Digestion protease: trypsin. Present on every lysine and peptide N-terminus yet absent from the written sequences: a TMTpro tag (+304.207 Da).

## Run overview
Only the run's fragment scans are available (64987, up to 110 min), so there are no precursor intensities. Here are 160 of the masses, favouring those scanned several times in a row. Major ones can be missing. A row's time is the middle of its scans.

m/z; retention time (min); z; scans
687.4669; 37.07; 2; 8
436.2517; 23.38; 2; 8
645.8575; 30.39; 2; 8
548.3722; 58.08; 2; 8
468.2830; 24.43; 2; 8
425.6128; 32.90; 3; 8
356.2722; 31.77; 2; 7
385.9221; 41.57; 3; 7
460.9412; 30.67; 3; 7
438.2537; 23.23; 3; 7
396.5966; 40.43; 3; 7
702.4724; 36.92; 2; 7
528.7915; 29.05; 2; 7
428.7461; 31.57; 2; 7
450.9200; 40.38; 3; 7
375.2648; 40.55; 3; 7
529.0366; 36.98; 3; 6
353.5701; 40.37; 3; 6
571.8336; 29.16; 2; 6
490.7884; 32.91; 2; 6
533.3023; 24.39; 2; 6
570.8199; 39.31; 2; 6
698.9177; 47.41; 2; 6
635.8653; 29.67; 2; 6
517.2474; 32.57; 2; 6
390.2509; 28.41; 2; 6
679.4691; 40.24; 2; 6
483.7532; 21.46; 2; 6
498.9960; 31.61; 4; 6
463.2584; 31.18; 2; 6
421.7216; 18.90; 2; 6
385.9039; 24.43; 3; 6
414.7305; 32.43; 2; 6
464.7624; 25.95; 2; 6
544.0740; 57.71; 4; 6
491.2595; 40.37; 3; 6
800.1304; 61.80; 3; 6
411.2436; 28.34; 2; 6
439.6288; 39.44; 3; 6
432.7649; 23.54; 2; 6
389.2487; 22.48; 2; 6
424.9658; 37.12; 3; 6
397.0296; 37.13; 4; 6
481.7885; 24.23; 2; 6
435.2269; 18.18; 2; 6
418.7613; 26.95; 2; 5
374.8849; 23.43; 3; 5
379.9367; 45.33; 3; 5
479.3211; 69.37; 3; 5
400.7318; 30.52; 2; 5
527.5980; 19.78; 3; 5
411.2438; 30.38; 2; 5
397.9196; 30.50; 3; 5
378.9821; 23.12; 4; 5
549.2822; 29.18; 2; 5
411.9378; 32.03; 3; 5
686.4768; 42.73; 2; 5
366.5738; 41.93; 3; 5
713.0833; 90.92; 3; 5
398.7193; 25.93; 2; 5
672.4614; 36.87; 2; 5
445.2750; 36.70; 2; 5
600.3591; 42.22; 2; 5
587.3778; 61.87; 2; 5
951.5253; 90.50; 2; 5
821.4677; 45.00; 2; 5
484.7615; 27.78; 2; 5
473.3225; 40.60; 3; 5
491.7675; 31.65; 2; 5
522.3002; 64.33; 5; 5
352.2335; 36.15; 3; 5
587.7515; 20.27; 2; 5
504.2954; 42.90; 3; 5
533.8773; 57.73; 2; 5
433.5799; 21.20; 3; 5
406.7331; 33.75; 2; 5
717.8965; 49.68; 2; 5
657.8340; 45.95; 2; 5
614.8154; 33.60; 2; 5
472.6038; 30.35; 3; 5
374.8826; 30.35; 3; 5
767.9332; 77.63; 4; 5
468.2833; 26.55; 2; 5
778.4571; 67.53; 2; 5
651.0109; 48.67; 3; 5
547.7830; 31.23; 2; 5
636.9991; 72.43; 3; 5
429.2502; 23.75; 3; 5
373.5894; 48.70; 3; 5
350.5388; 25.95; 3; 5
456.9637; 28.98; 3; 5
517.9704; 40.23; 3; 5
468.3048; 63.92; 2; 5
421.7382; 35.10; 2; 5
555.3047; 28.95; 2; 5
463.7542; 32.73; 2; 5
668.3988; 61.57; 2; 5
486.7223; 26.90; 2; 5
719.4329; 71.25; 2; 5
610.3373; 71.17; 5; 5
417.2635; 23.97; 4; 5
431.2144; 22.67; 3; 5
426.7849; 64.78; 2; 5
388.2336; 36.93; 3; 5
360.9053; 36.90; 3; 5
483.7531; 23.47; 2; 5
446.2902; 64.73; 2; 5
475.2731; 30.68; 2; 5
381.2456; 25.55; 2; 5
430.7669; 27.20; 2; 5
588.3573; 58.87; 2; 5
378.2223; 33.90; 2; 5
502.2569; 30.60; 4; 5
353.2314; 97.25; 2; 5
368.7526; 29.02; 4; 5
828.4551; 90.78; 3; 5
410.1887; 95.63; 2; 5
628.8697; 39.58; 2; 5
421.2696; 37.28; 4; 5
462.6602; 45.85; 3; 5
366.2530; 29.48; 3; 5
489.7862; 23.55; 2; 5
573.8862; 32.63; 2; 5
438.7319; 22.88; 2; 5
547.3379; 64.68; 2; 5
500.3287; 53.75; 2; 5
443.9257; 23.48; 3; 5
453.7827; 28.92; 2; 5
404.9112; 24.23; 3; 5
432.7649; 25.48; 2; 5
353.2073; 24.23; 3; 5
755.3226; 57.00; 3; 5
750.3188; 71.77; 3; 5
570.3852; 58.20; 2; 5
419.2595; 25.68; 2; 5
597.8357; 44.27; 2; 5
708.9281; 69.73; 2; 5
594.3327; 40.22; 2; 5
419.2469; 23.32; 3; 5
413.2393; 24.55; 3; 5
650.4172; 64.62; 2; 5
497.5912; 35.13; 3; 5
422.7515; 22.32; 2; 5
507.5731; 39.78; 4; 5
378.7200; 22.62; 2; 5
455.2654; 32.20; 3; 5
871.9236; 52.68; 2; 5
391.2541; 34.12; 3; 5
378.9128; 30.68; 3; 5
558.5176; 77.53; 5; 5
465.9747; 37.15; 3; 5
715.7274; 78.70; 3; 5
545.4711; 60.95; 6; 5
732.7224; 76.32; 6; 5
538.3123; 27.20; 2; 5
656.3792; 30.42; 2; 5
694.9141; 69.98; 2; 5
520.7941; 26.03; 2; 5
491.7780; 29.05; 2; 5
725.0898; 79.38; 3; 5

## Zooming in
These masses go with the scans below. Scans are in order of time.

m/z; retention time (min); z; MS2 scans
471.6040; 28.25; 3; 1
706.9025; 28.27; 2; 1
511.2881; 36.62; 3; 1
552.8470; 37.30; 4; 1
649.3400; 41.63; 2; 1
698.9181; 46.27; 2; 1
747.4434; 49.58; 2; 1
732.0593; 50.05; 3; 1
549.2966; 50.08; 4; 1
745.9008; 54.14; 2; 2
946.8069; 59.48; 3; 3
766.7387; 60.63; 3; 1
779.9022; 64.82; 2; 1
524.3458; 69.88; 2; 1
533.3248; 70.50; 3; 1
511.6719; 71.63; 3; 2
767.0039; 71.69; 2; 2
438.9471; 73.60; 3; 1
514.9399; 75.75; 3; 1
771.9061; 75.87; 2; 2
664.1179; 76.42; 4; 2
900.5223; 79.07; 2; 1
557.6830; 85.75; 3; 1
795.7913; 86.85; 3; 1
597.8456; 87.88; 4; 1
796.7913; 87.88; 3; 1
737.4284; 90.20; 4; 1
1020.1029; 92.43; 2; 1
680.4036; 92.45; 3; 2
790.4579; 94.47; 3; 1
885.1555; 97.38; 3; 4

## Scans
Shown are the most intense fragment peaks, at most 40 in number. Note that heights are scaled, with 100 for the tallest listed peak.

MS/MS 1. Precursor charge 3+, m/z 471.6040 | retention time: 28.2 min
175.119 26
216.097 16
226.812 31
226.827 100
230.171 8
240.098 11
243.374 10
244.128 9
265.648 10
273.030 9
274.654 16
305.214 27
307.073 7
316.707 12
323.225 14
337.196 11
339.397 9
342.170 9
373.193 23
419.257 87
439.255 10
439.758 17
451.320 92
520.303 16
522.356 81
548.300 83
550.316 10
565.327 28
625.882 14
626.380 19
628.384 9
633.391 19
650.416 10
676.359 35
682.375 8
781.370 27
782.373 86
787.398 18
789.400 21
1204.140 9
Marked peaks: {"y1 +K": 451.320, "y2 +A": 522.356, "y3 +Q": 650.416, "b1 +N": 419.257, "b2 +E": 548.300, "b3 +Q": 676.359, "y3-NH3": 633.391, "a2": 520.303, "cleaved tag": 305.214}
Match: NEQSQAK (prob. 0.98)

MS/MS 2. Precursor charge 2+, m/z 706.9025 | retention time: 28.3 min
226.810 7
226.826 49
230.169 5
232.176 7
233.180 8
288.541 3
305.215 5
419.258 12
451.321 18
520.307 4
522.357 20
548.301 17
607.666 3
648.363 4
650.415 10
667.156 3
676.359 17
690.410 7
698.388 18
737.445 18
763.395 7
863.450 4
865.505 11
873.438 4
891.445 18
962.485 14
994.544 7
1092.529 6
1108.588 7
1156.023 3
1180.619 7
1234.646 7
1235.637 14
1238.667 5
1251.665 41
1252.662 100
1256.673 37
Same neutral mass as scan 1, in a different charge state and at about the same time. The peaks in common include that scan's b1, b2, b3, y1, y2 and y3.
Marked peaks: {"y1 +K": 451.321, "y2 +A": 522.357, "y3 +Q": 650.415, "y4 +S": 737.445, "y5 +Q": 865.505, "y6 +E": 994.544, "b1 +N": 419.258, "b2 +E": 548.301, "b3 +Q": 676.359, "b4 +S": 763.395, "b5 +Q": 891.445, "b6 +A": 962.485, "b5-H2O": 873.438, "a2": 520.307, "a3": 648.363, "a5": 863.450, "parent-NH3²⁺": 698.388, "cleaved tag": 305.215}
Match: NEQSQAK (prob. 0.99)

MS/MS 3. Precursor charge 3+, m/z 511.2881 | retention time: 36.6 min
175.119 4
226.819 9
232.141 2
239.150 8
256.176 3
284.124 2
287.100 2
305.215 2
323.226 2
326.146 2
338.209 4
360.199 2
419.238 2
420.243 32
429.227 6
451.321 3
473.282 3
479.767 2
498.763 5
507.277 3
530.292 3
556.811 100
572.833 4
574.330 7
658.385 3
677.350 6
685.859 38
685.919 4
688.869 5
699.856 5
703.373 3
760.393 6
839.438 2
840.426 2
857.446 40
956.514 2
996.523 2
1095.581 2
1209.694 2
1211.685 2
Marked peaks: {"y1 +R": 175.119, "y2 +G": 232.141, "y3 +Q": 360.199, "y4 +L": 473.282, "y5 +T": 574.330, "y6 +E": 703.373, "y7 +G": 760.393, "y8 +P": 857.446, "y8²⁺": 429.227, "y9²⁺ +R": 507.277, "y10²⁺ +V": 556.811, "b1 +D": 420.243, "b3²⁺ +VR": 338.209, "b6²⁺ +PGE": 479.767, "b7²⁺ +T": 530.292, "y8-H2O": 839.438, "y8-NH3": 840.426, "y9-NH3": 996.523, "y9-NH3²⁺": 498.763, "y10-NH3": 1095.581, "b3-NH3": 658.385, "int(VR)": 256.176, "int(PGE)": 284.124, "cleaved tag": 305.215}
Match: DVRPGETLQGR (prob. 0.50) / DVRPGETIQGR (prob. 0.50)

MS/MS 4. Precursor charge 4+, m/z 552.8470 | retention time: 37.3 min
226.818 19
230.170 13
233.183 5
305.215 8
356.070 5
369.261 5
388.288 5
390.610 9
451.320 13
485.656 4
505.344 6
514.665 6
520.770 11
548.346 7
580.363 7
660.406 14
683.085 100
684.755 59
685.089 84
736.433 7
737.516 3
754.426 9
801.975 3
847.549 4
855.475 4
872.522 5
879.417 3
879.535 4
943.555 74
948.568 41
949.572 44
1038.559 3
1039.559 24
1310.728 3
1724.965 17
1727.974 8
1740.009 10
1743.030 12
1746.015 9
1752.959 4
Marked peaks: {"y1 +K": 451.320, "y2 +E": 580.363, "y4 +SS": 754.426, "y5 +T": 855.475, "y7 +PS": 1039.559, "y8²⁺ +K": 736.433, "b1 +K": 737.516, "b1²⁺": 369.261, "b2³⁺ +K": 390.610, "b5³⁺ +PST": 485.656, "b6³⁺ +S": 514.665, "b8²⁺ +SE": 879.535, "parent-H2O⁴⁺": 548.346, "cleaved tag": 305.215}
Match: KKPSTSSEK (prob. 0.99)

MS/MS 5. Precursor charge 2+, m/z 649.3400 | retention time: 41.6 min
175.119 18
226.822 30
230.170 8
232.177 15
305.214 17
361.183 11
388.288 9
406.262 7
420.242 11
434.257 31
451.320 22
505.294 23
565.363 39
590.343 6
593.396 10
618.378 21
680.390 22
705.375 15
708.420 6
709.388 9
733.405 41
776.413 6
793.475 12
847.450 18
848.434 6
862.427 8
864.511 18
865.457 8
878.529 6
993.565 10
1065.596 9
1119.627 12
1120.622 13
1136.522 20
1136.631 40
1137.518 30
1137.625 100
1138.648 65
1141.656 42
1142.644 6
Marked peaks: {"y1 +R": 175.119, "y3 +AD": 361.183, "y8": 862.427, "b4": 709.388, "cleaved tag": 305.214}
Match: MATTVEADR (prob. 0.90)

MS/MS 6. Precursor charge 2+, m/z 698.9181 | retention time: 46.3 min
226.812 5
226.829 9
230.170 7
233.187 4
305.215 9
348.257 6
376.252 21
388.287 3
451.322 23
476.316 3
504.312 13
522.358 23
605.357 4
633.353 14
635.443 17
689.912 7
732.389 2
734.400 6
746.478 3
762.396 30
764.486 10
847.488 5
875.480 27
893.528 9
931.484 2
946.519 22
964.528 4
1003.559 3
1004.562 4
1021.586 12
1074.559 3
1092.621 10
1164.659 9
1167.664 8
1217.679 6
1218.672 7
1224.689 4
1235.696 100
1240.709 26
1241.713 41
Marked peaks: {"y1 +K": 451.322, "y2 +A": 522.358, "y3 +L": 635.443, "y4 +E": 764.486, "y5 +E": 893.528, "y6 +Q": 1021.586, "b1 +A": 376.252, "b2 +Q": 504.312, "b3 +E": 633.353, "b4 +E": 762.396, "b5 +L": 875.480, "b6 +A": 946.519, "y4-H2O": 746.478, "y6-NH3": 1004.562, "a1": 348.257, "a2": 476.316, "a3": 605.357, "a4": 734.400, "a5": 847.488, "parent-H2O²⁺": 689.912, "cleaved tag": 305.215}
Match: AQEELAK (prob. 0.99)

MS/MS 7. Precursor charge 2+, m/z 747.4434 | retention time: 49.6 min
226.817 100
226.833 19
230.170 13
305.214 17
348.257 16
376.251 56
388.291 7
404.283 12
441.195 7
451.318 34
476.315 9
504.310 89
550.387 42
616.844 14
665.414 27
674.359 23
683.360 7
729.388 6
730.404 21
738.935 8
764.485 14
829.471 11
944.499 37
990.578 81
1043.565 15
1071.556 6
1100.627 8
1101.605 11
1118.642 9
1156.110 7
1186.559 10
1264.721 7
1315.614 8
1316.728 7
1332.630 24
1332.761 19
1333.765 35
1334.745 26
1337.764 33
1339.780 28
Marked peaks: {"y1 +K": 451.318, "y2 +V": 550.387, "y3 +D": 665.414, "y4 +V": 764.485, "y6 +PE": 990.578, "y7 +Q": 1118.642, "b1 +A": 376.251, "b2 +Q": 504.310, "b4 +PE": 730.404, "b5 +V": 829.471, "b6 +D": 944.499, "b7 +V": 1043.565, "y7-H2O": 1100.627, "y7-NH3": 1101.605, "a1": 348.257, "a2": 476.315, "parent-NH3²⁺": 738.935, "int(PEVD)": 441.195, "cleaved tag": 305.214}
Match: AQPEVDVK (prob. 0.99)

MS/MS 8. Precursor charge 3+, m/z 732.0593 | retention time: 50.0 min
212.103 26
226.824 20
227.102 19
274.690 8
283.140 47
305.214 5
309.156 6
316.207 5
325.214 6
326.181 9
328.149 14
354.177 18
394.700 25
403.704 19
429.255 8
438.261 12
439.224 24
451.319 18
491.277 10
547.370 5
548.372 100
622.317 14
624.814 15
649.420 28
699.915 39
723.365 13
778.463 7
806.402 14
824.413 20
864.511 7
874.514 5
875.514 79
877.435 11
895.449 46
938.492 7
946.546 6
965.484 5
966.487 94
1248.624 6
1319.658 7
Marked peaks: {"y1 +K": 451.319, "y2 +P": 548.372, "y2²⁺": 274.690, "y3 +T": 649.420, "y3²⁺": 325.214, "y4 +E": 778.463, "y5 +P": 875.514, "y5²⁺": 438.261, "y6 +A": 946.546, "b2 +GE": 491.277, "b3 +M": 622.317, "b4 +T": 723.365, "b5 +T": 824.413, "b6 +A": 895.449, "b7 +A": 966.487, "b10 +PNA": 1248.624, "b11 +A": 1319.658, "y3-H2O²⁺": 316.207, "y5-H2O²⁺": 429.255, "b5-H2O": 806.402, "b6-H2O": 877.435, "a7": 938.492, "int(PN)": 212.103, "int(PE)": 227.102, "int(APN)": 283.140, "int(PET)": 328.149, "int(AAPN)": 354.177, "cleaved tag": 305.214}
Match: GEMTTAAPNAAPETPK (prob. 0.99)

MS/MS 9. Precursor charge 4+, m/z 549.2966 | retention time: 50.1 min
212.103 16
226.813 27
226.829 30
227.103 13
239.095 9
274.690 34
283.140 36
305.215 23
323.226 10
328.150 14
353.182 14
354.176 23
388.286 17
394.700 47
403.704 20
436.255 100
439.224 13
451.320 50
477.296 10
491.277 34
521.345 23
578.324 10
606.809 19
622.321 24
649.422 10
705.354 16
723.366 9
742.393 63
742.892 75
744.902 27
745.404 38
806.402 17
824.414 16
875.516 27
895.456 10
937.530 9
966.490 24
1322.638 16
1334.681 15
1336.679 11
The same neutral mass as scan 8, at another charge and at about the same time. Recurring here: that scan's b4, b5, b6, b7, y1, y2²⁺, y3 and y5.
Marked peaks: {"y1 +K": 451.320, "y2²⁺ +P": 274.690, "y3 +T": 649.422, "y5 +PE": 875.516, "b2 +GE": 491.277, "b3 +M": 622.321, "b4 +T": 723.366, "b5 +T": 824.414, "b6 +A": 895.456, "b7 +A": 966.490, "b4-H2O": 705.354, "b5-H2O": 806.402, "int(APN)": 283.140, "int(PET)": 328.150, "int(AAPN)": 354.176, "cleaved tag": 305.215}
Match: GEMTTAAPNAAPETPK (prob. 0.99)

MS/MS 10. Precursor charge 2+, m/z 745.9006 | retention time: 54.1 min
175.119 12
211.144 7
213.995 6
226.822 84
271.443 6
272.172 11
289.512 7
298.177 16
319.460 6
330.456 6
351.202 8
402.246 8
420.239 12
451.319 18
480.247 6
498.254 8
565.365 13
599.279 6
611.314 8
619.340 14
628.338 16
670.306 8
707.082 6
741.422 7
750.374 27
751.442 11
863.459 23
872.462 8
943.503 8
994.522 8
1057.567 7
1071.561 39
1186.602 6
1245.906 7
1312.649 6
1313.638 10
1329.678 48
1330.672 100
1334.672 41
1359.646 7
Marked peaks: {"y1 +R": 175.119, "y3 +VQ": 402.246, "y5 +PE": 628.338, "y6 +I": 741.422, "y7 +M": 872.462, "y8 +A": 943.503, "y9 +Q": 1071.561, "b1 +D": 420.239, "b3 +QA": 619.340, "b4 +M": 750.374, "b5 +I": 863.459, "y5-NH3": 611.314}
Match: DQAMIPEVQR (prob. 0.99)

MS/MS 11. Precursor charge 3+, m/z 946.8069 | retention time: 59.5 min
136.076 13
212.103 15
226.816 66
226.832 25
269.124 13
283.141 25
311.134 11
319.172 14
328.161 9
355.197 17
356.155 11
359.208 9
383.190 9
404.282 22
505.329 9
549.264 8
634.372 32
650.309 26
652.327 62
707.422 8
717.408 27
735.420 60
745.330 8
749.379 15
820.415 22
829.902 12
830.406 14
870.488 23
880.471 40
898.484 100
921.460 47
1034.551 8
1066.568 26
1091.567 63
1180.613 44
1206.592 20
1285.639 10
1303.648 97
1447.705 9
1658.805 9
Marked peaks: {"y3 +SGR": 319.172, "y5 +TE": 549.264, "y6 +T": 650.309, "y7 +V": 749.379, "y8 +A": 820.415, "y9 +T": 921.460, "y10 +I": 1034.551, "y11 +G": 1091.567, "y12 +N[Deamidated]": 1206.592, "y13 +P": 1303.648, "y13²⁺": 652.327, "y15 +GS": 1447.705, "y17 +PN": 1658.805, "y17²⁺": 829.902, "b1 +V": 404.282, "b2 +T": 505.329, "b3 +E": 634.372, "b4 +T": 735.420, "b5 +Y": 898.484, "b7 +PA": 1066.568, "b8 +N": 1180.613, "y13-H2O": 1285.639, "b4-H2O": 717.408, "b5-H2O": 880.471, "a4": 707.422, "a5": 870.488, "int(NP)": 212.103, "int(PNG)": 269.124, "int(PAN)": 283.141, "int(PNGS)": 356.155, "int(PN[Deamidated]GI)": 383.190, "Imm-Y": 136.076, "y17²⁺ M+1": 830.406}
Match: VTETYPANPNGSPN[Deamidated]GITAVTTESGR (prob. 0.99)

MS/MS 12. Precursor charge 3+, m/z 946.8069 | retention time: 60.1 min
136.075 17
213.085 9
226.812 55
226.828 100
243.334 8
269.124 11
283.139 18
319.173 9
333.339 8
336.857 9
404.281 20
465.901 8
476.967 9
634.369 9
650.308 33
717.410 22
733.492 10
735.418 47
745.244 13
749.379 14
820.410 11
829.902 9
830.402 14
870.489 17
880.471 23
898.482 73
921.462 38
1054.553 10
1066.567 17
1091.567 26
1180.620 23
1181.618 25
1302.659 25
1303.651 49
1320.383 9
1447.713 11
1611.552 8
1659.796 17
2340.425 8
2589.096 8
Same precursor as scan 11. Recurring here: that scan's y6, y7, y8, y9, y11, y13, y15 and y17²⁺.
Marked peaks: {"y3 +SGR": 319.173, "y6 +TTE": 650.308, "y7 +V": 749.379, "y8 +A": 820.410, "y9 +T": 921.462, "y11 +GI": 1091.567, "y13 +PN[Deamidated]": 1303.651, "y15 +GS": 1447.713, "y17²⁺ +PN": 829.902, "b1 +V": 404.281, "b3 +TE": 634.369, "b4 +T": 735.418, "b5 +Y": 898.482, "b7 +PA": 1066.567, "b8 +N": 1180.620, "b4-H2O": 717.410, "b5-H2O": 880.471, "a5": 870.489, "int(PN[Deamidated])": 213.085, "int(PNG)": 269.124, "int(PAN)": 283.139, "Imm-Y": 136.075, "y17²⁺ M+1": 830.402, "b8 M+1": 1181.618}
Match: VTETYPANPNGSPN[Deamidated]GITAVTTESGR (prob. 0.85) / VTETYPANPN[Deamidated]GSPNGITAVTTESGR (prob. 0.05)

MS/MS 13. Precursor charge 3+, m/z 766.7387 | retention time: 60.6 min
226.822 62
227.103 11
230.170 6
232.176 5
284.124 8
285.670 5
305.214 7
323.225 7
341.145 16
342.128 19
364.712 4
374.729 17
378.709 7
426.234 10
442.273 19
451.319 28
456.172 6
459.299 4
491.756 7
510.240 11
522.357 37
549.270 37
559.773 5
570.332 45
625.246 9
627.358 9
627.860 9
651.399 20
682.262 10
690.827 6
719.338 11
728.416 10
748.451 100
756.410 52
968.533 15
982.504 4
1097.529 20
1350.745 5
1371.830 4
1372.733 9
Marked peaks: {"y1 +K": 451.319, "y2 +A": 522.357, "y3 +E": 651.399, "y4 +P": 748.451, "y4²⁺": 374.729, "b1 +H": 442.273, "b2 +Q": 570.332, "b2²⁺": 285.670, "b3 +W": 756.410, "b3²⁺": 378.709, "b5 +PE": 982.504, "b5²⁺": 491.756, "b6 +D": 1097.529, "b6²⁺": 549.270, "b9²⁺ +PAD": 690.827, "b10²⁺ +G": 719.338, "a3": 728.416, "int(PE)": 227.103, "int(DPA)": 284.124, "int(PADG)": 341.145, "int(PED)": 342.128, "int(PEDPAD)": 625.246, "cleaved tag": 305.214}
Match: HQWPEDPADGIPEAK (prob. 0.99)

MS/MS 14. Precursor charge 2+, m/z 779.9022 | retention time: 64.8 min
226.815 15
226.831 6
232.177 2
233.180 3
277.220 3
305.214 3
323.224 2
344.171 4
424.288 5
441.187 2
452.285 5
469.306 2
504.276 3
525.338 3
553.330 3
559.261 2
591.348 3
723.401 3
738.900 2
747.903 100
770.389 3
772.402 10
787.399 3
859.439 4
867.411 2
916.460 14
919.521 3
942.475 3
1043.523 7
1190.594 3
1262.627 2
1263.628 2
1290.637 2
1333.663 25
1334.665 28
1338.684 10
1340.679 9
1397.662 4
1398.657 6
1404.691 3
Marked peaks: {"y6": 772.402, "y7 +S": 859.439, "b1 +F": 452.285, "b2 +T": 553.330, "b4 +M[Oxidation]S": 787.399, "y2-NH3": 344.171, "y4-NH3": 559.261, "y8-CH4SO": 942.475, "y9-CH4SO": 1043.523, "b4-CH4SO": 723.401, "b6-CH4SO": 919.521, "a1": 424.288, "a2": 525.338, "parent-CH4SO²⁺": 747.903, "cleaved tag": 305.214}
Match: FTM[Oxidation]SPVTNWR (prob. 0.90)

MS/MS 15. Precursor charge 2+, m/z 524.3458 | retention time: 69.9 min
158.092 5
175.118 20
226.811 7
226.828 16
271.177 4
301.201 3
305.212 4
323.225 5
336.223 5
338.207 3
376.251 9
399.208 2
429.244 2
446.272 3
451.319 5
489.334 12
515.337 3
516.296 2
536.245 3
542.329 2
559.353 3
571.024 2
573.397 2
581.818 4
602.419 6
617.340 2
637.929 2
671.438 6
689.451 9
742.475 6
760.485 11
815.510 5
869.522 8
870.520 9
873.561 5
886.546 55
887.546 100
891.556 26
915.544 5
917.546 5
Marked peaks: {"y1 +R": 175.118, "y4 +SAL": 446.272, "y5 +L": 559.353, "b1 +A": 376.251, "b2 +I": 489.334, "b3 +L": 602.419, "b4 +S": 689.451, "b5 +A": 760.485, "b6 +L": 873.561, "y1-NH3": 158.092, "y2-NH3": 271.177, "y4-NH3": 429.244, "y5-NH3": 542.329, "b4-H2O": 671.438, "b5-H2O": 742.475, "parent-H2O²⁺": 515.337, "cleaved tag": 305.212}
Match: AILSALR (prob. 0.90)

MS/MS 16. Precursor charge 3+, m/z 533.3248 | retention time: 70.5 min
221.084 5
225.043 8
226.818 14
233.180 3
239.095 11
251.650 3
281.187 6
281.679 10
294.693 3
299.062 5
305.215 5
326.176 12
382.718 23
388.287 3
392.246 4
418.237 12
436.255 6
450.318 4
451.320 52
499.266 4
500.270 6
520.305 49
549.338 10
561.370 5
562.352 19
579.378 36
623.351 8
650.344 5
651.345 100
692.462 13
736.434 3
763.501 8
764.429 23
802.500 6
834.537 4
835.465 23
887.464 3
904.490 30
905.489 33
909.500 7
Marked peaks: {"y1 +K": 451.320, "y2 +Q": 579.378, "y3 +L": 692.462, "y4 +A": 763.501, "y5 +A": 834.537, "b1 +S": 392.246, "b2 +Q": 520.305, "b3 +M": 651.345, "b4 +L": 764.429, "b5 +A": 835.465, "y2-H2O": 561.370, "y2-NH3": 562.352, "y2-NH3²⁺": 281.679, "a3": 623.351, "a4": 736.434, "cleaved tag": 305.215}
Match: SQMLAALQK (prob. 0.99)

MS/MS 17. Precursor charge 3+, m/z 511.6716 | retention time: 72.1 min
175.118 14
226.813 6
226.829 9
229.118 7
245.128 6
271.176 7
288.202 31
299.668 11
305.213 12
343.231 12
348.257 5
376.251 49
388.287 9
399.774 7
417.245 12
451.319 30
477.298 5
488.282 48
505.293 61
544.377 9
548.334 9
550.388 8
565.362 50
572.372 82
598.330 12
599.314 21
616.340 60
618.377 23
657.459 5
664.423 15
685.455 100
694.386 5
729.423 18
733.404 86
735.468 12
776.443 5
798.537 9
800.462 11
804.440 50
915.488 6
Marked peaks: {"y1 +K": 451.319, "y2 +N": 565.362, "y4 +AV": 735.468, "b1 +A": 376.251, "b3 +PV": 572.372, "b4 +I": 685.455, "b5 +L": 798.537, "y2-NH3": 548.334, "a1": 348.257, "a3": 544.377, "a4": 657.459, "cleaved tag": 305.213}
Match: APVILAVNK (prob. 0.99)
Apparently also in the isolation window: AELDALQAEIR [z=3] - y1 175.118, y2 288.202, y3 417.245, y4 488.282, b2 505.293, y5 616.340, b3 618.377, y6 729.423, b4 733.404, y7 800.462, b5 804.440, y8 915.488

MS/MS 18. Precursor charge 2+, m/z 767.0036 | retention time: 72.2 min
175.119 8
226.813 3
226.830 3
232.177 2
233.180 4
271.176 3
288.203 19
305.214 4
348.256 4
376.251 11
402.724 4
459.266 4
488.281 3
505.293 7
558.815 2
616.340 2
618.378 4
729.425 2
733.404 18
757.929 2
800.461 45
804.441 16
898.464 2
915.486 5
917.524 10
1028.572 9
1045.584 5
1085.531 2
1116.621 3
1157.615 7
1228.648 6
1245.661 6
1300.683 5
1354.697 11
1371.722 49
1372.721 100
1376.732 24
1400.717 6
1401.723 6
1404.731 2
Marked peaks: {"b1 +A": 376.251, "a1": 348.256, "cleaved tag": 305.214}
Match: APVILAVNK (prob. 0.50)
Apparently also in the isolation window: AELDALQAEIR [z=2] - y1 175.119, y2 288.203, y4 488.281, b2 505.293, y5 616.340, b3 618.378, y6 729.425, b4 733.404, y7 800.461, b5 804.441, y8 915.486, b6 917.524, y9 1028.572, b7 1045.584, b8 1116.621, y10 1157.615, b9 1245.661

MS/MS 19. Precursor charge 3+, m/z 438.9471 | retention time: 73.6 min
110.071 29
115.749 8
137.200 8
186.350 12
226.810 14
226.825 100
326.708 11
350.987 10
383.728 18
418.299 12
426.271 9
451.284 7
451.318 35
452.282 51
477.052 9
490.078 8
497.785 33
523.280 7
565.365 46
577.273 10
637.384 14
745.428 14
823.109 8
Marked peaks: nothing assigned
Match: unidentified

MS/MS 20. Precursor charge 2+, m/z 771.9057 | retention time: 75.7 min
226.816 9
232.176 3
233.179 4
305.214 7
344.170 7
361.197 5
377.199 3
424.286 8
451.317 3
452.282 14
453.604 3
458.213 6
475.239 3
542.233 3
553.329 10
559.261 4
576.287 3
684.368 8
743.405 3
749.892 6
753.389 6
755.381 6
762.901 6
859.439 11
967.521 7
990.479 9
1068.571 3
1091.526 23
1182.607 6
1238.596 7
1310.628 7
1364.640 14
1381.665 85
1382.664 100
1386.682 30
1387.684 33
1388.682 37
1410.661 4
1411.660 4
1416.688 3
Compared with scan 14, the neutral mass is about 15.99 Da lighter. Shared peaks include that scan's b1, b2 and y7.
Marked peaks: {"y2 +WR": 361.197, "y3 +N": 475.239, "y4 +T": 576.287, "y7 +SPV": 859.439, "y8 +M": 990.479, "y9 +T": 1091.526, "b1 +F": 452.282, "b2 +T": 553.329, "b3 +M": 684.368, "b6 +SPV": 967.521, "b7 +T": 1068.571, "b8 +N": 1182.607, "y2-NH3": 344.170, "y3-NH3": 458.213, "y4-NH3": 559.261, "y6-NH3": 755.381, "b4-H2O": 753.389, "a1": 424.286, "parent-H2O²⁺": 762.901, "cleaved tag": 305.214}
Match: FTMSPVTNWR (prob. 0.99)

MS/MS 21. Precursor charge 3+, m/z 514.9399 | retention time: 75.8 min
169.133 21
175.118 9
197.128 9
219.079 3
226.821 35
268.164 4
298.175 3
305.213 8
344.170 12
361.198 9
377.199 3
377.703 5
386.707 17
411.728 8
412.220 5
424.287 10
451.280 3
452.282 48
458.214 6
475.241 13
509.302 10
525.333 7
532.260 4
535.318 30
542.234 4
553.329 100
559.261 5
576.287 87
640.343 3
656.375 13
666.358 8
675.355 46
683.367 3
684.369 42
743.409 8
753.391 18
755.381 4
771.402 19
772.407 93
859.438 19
The same neutral mass as scan 20, at another charge and at about the same time. Shared peaks include that scan's b1, b2, b3, y2, y3, y4 and y7.
Marked peaks: {"y1 +R": 175.118, "y2 +W": 361.198, "y3 +N": 475.241, "y4 +T": 576.287, "y5 +V": 675.355, "y6 +P": 772.407, "y6²⁺": 386.707, "y7 +S": 859.438, "b1 +F": 452.282, "b2 +T": 553.329, "b3 +M": 684.369, "b4 +S": 771.402, "y2-NH3": 344.170, "y3-NH3": 458.214, "y4-NH3": 559.261, "y6-NH3": 755.381, "y6-H2O²⁺": 377.703, "b2-H2O": 535.318, "b3-H2O": 666.358, "b4-H2O": 753.391, "a1": 424.287, "a2": 525.333, "a3": 656.375, "a4": 743.409, "int(PV-CO)": 169.133, "int(PV)": 197.128, "int(MS)": 219.079, "int(PVT)": 298.175, "int(PVTN)": 412.220, "cleaved tag": 305.213}
Match: FTMSPVTNWR (prob. 0.99)

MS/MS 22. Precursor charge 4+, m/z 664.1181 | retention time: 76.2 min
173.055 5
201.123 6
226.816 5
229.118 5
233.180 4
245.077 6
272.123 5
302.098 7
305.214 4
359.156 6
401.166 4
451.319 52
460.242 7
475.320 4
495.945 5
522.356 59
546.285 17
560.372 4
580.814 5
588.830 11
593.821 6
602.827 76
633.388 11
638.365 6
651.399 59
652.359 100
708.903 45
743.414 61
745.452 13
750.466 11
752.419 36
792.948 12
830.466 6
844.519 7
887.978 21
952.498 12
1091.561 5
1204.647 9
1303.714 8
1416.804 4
Marked peaks: {"y1 +K": 451.319, "y2 +A": 522.356, "y3 +E": 651.399, "y4 +V": 750.466, "b5²⁺": 460.242, "b7 +AT": 1091.561, "b7²⁺": 546.285, "b8 +L": 1204.647, "b8²⁺": 602.827, "b9 +V": 1303.714, "b9²⁺": 652.359, "b10 +L": 1416.804, "b10²⁺": 708.903, "b11²⁺ +S": 752.419, "b13²⁺ +VG": 830.466, "b14²⁺ +D": 887.978, "b15²⁺ +E": 952.498, "y3-H2O": 633.388, "b8-H2O²⁺": 593.821, "b11-H2O²⁺": 743.414, "b12-H2O²⁺": 792.948, "int(GD)": 173.055, "int(LS)": 201.123, "int(VE)": 229.118, "int(ED)": 245.077, "int(VGD)": 272.123, "int(GDE)": 302.098, "int(SVGD)": 359.156, "int(VGDE)": 401.166, "cleaved tag": 305.214}
Match: DRVEDATLVLSVGDEVEAK (prob. 0.99)

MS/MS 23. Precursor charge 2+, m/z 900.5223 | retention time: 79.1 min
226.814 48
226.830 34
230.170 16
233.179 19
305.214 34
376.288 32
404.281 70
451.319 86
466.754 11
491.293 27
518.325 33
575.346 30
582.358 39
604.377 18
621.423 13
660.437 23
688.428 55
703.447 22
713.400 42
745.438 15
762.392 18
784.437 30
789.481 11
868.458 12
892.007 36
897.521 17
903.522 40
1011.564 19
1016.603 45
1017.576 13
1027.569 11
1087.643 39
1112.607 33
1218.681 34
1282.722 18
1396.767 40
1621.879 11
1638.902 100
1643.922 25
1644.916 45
Marked peaks: {"y1 +K": 451.319, "y2 +M": 582.358, "y3 +M": 713.400, "y4 +A": 784.437, "y5 +L": 897.521, "y6 +N": 1011.564, "y7 +T": 1112.607, "y9 +GI": 1282.722, "y10 +N": 1396.767, "b1 +V": 404.281, "b2 +N": 518.325, "b3 +G": 575.346, "b4 +I": 688.428, "b5 +T": 789.481, "b6 +N": 903.522, "b7 +L": 1016.603, "b8 +A": 1087.643, "b9 +M": 1218.681, "a1": 376.288, "a4": 660.437, "parent-NH3²⁺": 892.007, "cleaved tag": 305.214}
Match: VNGITNLAMMK (prob. 0.99)

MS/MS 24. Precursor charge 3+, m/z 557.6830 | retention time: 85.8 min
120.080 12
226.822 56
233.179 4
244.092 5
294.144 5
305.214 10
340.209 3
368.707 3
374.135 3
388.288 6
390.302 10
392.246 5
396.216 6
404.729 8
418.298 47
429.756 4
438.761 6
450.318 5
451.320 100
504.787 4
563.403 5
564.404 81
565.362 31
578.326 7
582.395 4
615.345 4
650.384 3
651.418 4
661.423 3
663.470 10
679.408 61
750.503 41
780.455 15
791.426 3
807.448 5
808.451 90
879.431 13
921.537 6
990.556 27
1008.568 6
Marked peaks: {"y1 +K": 451.320, "y2 +I": 564.404, "y3 +V": 663.470, "y4 +S": 750.503, "b1 +I": 418.298, "b2 +F": 565.362, "b3 +N": 679.408, "b4 +E": 808.451, "b5 +I": 921.537, "b6 +S": 1008.568, "b4-NH3": 791.426, "b6-H2O": 990.556, "a1": 390.302, "a3": 651.418, "a4": 780.455, "int(NE)": 244.092, "Imm-F": 120.080, "cleaved tag": 305.214}
Match: IFNEISVIK (prob. 0.99)

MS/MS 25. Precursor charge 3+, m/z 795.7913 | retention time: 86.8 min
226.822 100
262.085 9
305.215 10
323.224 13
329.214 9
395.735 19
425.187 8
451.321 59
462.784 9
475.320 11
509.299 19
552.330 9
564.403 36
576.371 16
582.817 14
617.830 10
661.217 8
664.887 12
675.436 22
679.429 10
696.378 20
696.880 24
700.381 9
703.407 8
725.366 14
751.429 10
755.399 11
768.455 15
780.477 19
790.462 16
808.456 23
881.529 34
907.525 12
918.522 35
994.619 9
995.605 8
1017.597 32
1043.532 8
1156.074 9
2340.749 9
Marked peaks: {"y1 +K": 451.321, "y2 +I": 564.403, "y3 +D": 679.429, "y4 +T": 780.477, "y5 +T": 881.529, "y6 +I": 994.619, "b2 +GL": 475.320, "b3 +T": 576.371, "b4 +V": 675.436, "b5 +D": 790.462, "b6 +Q": 918.522, "b7 +V": 1017.597, "int(M[Oxidation]N)": 262.085, "cleaved tag": 305.215}
Match: GLTVDQVM[Oxidation]NLITTDIK (prob. 0.99)

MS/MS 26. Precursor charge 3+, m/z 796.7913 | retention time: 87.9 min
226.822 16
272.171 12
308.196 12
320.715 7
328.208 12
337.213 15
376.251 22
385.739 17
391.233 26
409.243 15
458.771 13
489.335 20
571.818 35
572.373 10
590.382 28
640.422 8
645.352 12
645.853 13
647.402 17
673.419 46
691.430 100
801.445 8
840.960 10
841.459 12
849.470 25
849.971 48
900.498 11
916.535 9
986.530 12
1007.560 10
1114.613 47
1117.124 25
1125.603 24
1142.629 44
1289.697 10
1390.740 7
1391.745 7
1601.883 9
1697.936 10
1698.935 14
Marked peaks: {"y2 +PR": 272.171, "y5 +VLR": 640.422, "y5²⁺": 320.715, "y7 +FE": 916.535, "y7²⁺": 458.771, "y9 +PE": 1142.629, "y9²⁺": 571.818, "y10 +F": 1289.697, "y10²⁺": 645.352, "y11 +T": 1390.740, "y14 +PPL": 1697.936, "y14²⁺": 849.470, "b1 +A": 376.251, "b2 +L": 489.335, "b3 +T": 590.382, "b4 +T": 691.430, "y9-NH3": 1125.603, "y14-NH3²⁺": 840.960, "b3-H2O": 572.373, "b4-H2O": 673.419, "b12-H2O": 1601.883, "int(PPL)": 308.196, "int(TPPL)": 409.243, "y10²⁺ M+1": 645.853, "y14-NH3²⁺ M+1": 841.459, "y14²⁺ M+1": 849.971, "y11 M+1": 1391.745, "y14 M+1": 1698.935}
Match: ALTTPPLTFPEFEVLRPR (prob. 0.99)

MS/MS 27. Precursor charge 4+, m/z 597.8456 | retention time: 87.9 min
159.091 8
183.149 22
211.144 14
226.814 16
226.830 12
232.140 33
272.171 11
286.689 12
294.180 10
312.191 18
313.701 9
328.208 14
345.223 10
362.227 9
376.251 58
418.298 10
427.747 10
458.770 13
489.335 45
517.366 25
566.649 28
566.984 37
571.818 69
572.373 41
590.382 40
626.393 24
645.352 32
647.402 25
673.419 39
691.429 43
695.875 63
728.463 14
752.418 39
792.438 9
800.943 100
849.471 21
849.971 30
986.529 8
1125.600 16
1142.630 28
Same neutral mass as scan 26, at another charge and at about the same time. The peaks in common include that scan's b3, b4, y2, y7²⁺, y9, y9²⁺, y10²⁺ and y14²⁺.
Marked peaks: {"y2 +PR": 272.171, "y7²⁺": 458.770, "y9 +PE": 1142.630, "y9²⁺": 571.818, "y10²⁺ +F": 645.352, "y11²⁺ +T": 695.875, "y12²⁺ +L": 752.418, "y13²⁺ +P": 800.943, "y14²⁺ +P": 849.471, "y14³⁺": 566.649, "b1 +A": 376.251, "b2 +L": 489.335, "b3 +T": 590.382, "b4 +T": 691.429, "y9-NH3": 1125.600, "y13-NH3²⁺": 792.438, "b3-H2O": 572.373, "b4-H2O": 673.419, "int(PL-CO)": 183.149, "int(PL)": 211.144, "int(PLT-H2O)": 294.180, "int(PLT)": 312.191, "y14³⁺ M+1": 566.984, "y14²⁺ M+1": 849.971}
Match: ALTTPPLTFPEFEVLRPR (prob. 0.99)

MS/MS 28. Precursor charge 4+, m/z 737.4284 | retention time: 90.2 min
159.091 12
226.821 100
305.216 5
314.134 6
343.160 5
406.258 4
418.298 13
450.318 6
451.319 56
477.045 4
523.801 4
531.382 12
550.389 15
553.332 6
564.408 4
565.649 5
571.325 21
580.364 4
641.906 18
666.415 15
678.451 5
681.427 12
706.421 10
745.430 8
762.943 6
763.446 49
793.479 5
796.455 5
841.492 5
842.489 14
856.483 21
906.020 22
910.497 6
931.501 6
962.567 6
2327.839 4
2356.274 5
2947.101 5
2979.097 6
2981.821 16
Marked peaks: {"y1 +K": 451.319, "y2 +V": 550.389, "y3 +M": 681.427, "y4 +D": 796.455, "y5 +N": 910.497, "b1 +I": 418.298, "b2 +I": 531.382, "b3 +F": 678.451, "b4 +D": 793.479, "b6²⁺ +GK": 641.906, "b7²⁺ +E": 706.421, "b8²⁺ +N": 763.446, "b9²⁺ +W": 856.483, "b10²⁺ +V": 906.020, "b11²⁺ +L": 962.567, "int(LND)": 343.160, "Imm-W": 159.091, "cleaved tag": 305.216}
Match: IIFDGKENWVLLNDMVK (prob. 0.99)

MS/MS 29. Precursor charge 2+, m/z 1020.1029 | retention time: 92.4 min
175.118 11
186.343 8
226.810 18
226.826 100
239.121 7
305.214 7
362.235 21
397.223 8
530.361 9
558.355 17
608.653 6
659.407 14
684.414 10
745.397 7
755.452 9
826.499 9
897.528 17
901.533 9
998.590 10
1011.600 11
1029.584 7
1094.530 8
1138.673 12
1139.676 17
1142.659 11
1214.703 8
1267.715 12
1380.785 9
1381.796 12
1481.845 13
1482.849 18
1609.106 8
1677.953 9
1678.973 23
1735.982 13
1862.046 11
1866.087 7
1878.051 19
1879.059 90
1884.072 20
Marked peaks: {"y1 +R": 175.118, "y5": 684.414, "y6 +A": 755.452, "y7 +A": 826.499, "y8 +A": 897.528, "y10 +QL": 1138.673, "y11 +E": 1267.715, "y12 +L": 1380.785, "y13 +T": 1481.845, "y15 +PV": 1677.953, "b1 +G": 362.235, "b3 +PV": 558.355, "b4 +T": 659.407, "b6 +LE": 901.533, "b7 +Q": 1029.584, "b8 +L": 1142.659, "a3": 530.361, "parent-NH3²⁺": 1011.600, "int(PWI)": 397.223, "cleaved tag": 305.214, "y10 M+1": 1139.676, "y12 M+1": 1381.796, "y13 M+1": 1482.849}
Match: GPVTLEQLAAAPWILR (prob. 0.99)

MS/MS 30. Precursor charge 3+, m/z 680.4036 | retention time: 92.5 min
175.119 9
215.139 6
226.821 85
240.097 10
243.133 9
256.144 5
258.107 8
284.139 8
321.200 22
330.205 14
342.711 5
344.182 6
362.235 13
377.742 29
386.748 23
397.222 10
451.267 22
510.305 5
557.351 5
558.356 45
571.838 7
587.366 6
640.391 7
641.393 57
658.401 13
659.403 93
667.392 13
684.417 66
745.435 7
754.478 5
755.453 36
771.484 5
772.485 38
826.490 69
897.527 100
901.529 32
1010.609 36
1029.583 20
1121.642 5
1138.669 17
Same neutral mass as scan 29, in a different charge state and at about the same time. The peaks in common include scan 29's b6, b7, y1, y5, y6, y7, y8 and y10.
Marked peaks: {"y1 +R": 175.119, "y4 +WIL": 587.366, "y5 +P": 684.417, "y5²⁺": 342.711, "y6 +A": 755.453, "y7 +A": 826.490, "y8 +A": 897.527, "y9 +L": 1010.609, "y10 +Q": 1138.669, "b1 +G": 362.235, "b3 +PV": 558.356, "b4 +T": 659.403, "b5 +L": 772.485, "b6 +E": 901.529, "b7 +Q": 1029.583, "y5-NH3": 667.392, "y10-NH3": 1121.642, "b4-H2O": 641.393, "b5-H2O": 754.478, "int(TL)": 215.139, "int(EQ-H2O)": 240.097, "int(LE)": 243.133, "int(PW-CO)": 256.144, "int(EQ)": 258.107, "int(PW)": 284.139, "int(TLE)": 344.182, "int(PWI)": 397.222, "int(PWIL)": 510.305}
Match: GPVTLEQLAAAPWILR (prob. 0.99)

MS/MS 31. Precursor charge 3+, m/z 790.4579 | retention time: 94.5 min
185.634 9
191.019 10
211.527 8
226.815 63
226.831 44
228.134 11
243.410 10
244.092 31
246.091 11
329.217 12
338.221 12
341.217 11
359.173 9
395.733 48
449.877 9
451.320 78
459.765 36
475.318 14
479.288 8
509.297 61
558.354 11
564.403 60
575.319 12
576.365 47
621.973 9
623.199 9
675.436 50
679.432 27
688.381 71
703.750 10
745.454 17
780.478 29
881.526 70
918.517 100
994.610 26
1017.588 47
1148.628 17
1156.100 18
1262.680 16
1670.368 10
Relative to scan 25, this peptide measures about 16.00 Da lighter. The peaks in common include scan 25's b6, b7, y1, y2, y3, y4, y5 and y6.
Marked peaks: {"y1 +K": 451.320, "y2 +I": 564.403, "y3 +D": 679.432, "y4 +T": 780.478, "y5 +T": 881.526, "y6 +I": 994.610, "b2 +GL": 475.318, "b3 +T": 576.365, "b4 +V": 675.436, "b6 +DQ": 918.517, "b7 +V": 1017.588, "b8 +M": 1148.628, "b9 +N": 1262.680, "b3-H2O": 558.354, "int(QV)": 228.134, "int(DQ)": 244.092, "int(MN)": 246.091, "int(NLI)": 341.217, "int(QVM)": 359.173}
Match: GLTVDQVMNLITTDIK (prob. 0.99)

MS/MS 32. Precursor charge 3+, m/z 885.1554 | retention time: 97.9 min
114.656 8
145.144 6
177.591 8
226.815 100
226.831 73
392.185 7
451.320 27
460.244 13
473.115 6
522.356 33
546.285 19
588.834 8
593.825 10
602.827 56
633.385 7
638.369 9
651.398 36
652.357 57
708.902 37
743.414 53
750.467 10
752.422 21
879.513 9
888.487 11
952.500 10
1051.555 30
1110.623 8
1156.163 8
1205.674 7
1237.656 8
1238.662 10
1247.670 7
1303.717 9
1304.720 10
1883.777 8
Same neutral mass as scan 22, at another charge, but 22 min later. The peaks in common include scan 22's b9²⁺, b10²⁺, b11²⁺, b15²⁺, y1, y2, y3 and y4.
Marked peaks: {"y1 +K": 451.320, "y2 +A": 522.356, "y3 +E": 651.398, "y4 +V": 750.467, "y5 +E": 879.513, "y7 +GD": 1051.555, "y9 +SV": 1237.656, "b5²⁺": 460.244, "b7²⁺ +AT": 546.285, "b8²⁺ +L": 602.827, "b9 +V": 1303.717, "b9²⁺": 652.357, "b10²⁺ +L": 708.902, "b11²⁺ +S": 752.422, "b15²⁺": 952.500, "y3-H2O": 633.385, "b8-H2O²⁺": 593.825, "b11-H2O²⁺": 743.414, "y9 M+1": 1238.662, "b9 M+1": 1304.720}
Match: DRVEDATLVLSVGDEVEAK (prob. 0.99)

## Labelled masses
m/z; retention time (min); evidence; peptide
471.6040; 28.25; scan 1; NEQSQAK
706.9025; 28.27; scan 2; NEQSQAK
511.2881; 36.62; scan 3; DVRPGETLQGR (I or L uncertain)
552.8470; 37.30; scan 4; KKPSTSSEK
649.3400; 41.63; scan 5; MATTVEADR
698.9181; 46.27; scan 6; AQEELAK
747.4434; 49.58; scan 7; AQPEVDVK
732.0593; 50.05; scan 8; GEMTTAAPNAAPETPK
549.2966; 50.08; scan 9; GEMTTAAPNAAPETPK
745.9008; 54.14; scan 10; DQAMIPEVQR
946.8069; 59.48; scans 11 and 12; VTETYPANPNGSPN[Deamidated]GITAVTTESGR
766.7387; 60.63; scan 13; HQWPEDPADGIPEAK
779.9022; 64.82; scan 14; FTM[Oxidation]SPVTNWR
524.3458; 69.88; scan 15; AILSALR
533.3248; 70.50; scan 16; SQMLAALQK
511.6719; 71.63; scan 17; APVILAVNK
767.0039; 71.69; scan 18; APVILAVNK (only a guess)
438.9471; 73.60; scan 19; unassigned
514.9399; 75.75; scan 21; FTMSPVTNWR
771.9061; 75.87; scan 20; FTMSPVTNWR
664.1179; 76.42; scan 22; DRVEDATLVLSVGDEVEAK
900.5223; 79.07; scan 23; VNGITNLAMMK
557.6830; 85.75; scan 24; IFNEISVIK
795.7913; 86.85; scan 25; GLTVDQVM[Oxidation]NLITTDIK
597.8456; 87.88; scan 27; ALTTPPLTFPEFEVLRPR
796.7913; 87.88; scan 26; ALTTPPLTFPEFEVLRPR
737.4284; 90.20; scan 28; IIFDGKENWVLLNDMVK
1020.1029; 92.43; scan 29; GPVTLEQLAAAPWILR
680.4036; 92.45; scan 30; GPVTLEQLAAAPWILR
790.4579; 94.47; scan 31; GLTVDQVMNLITTDIK
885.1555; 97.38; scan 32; DRVEDATLVLSVGDEVEAK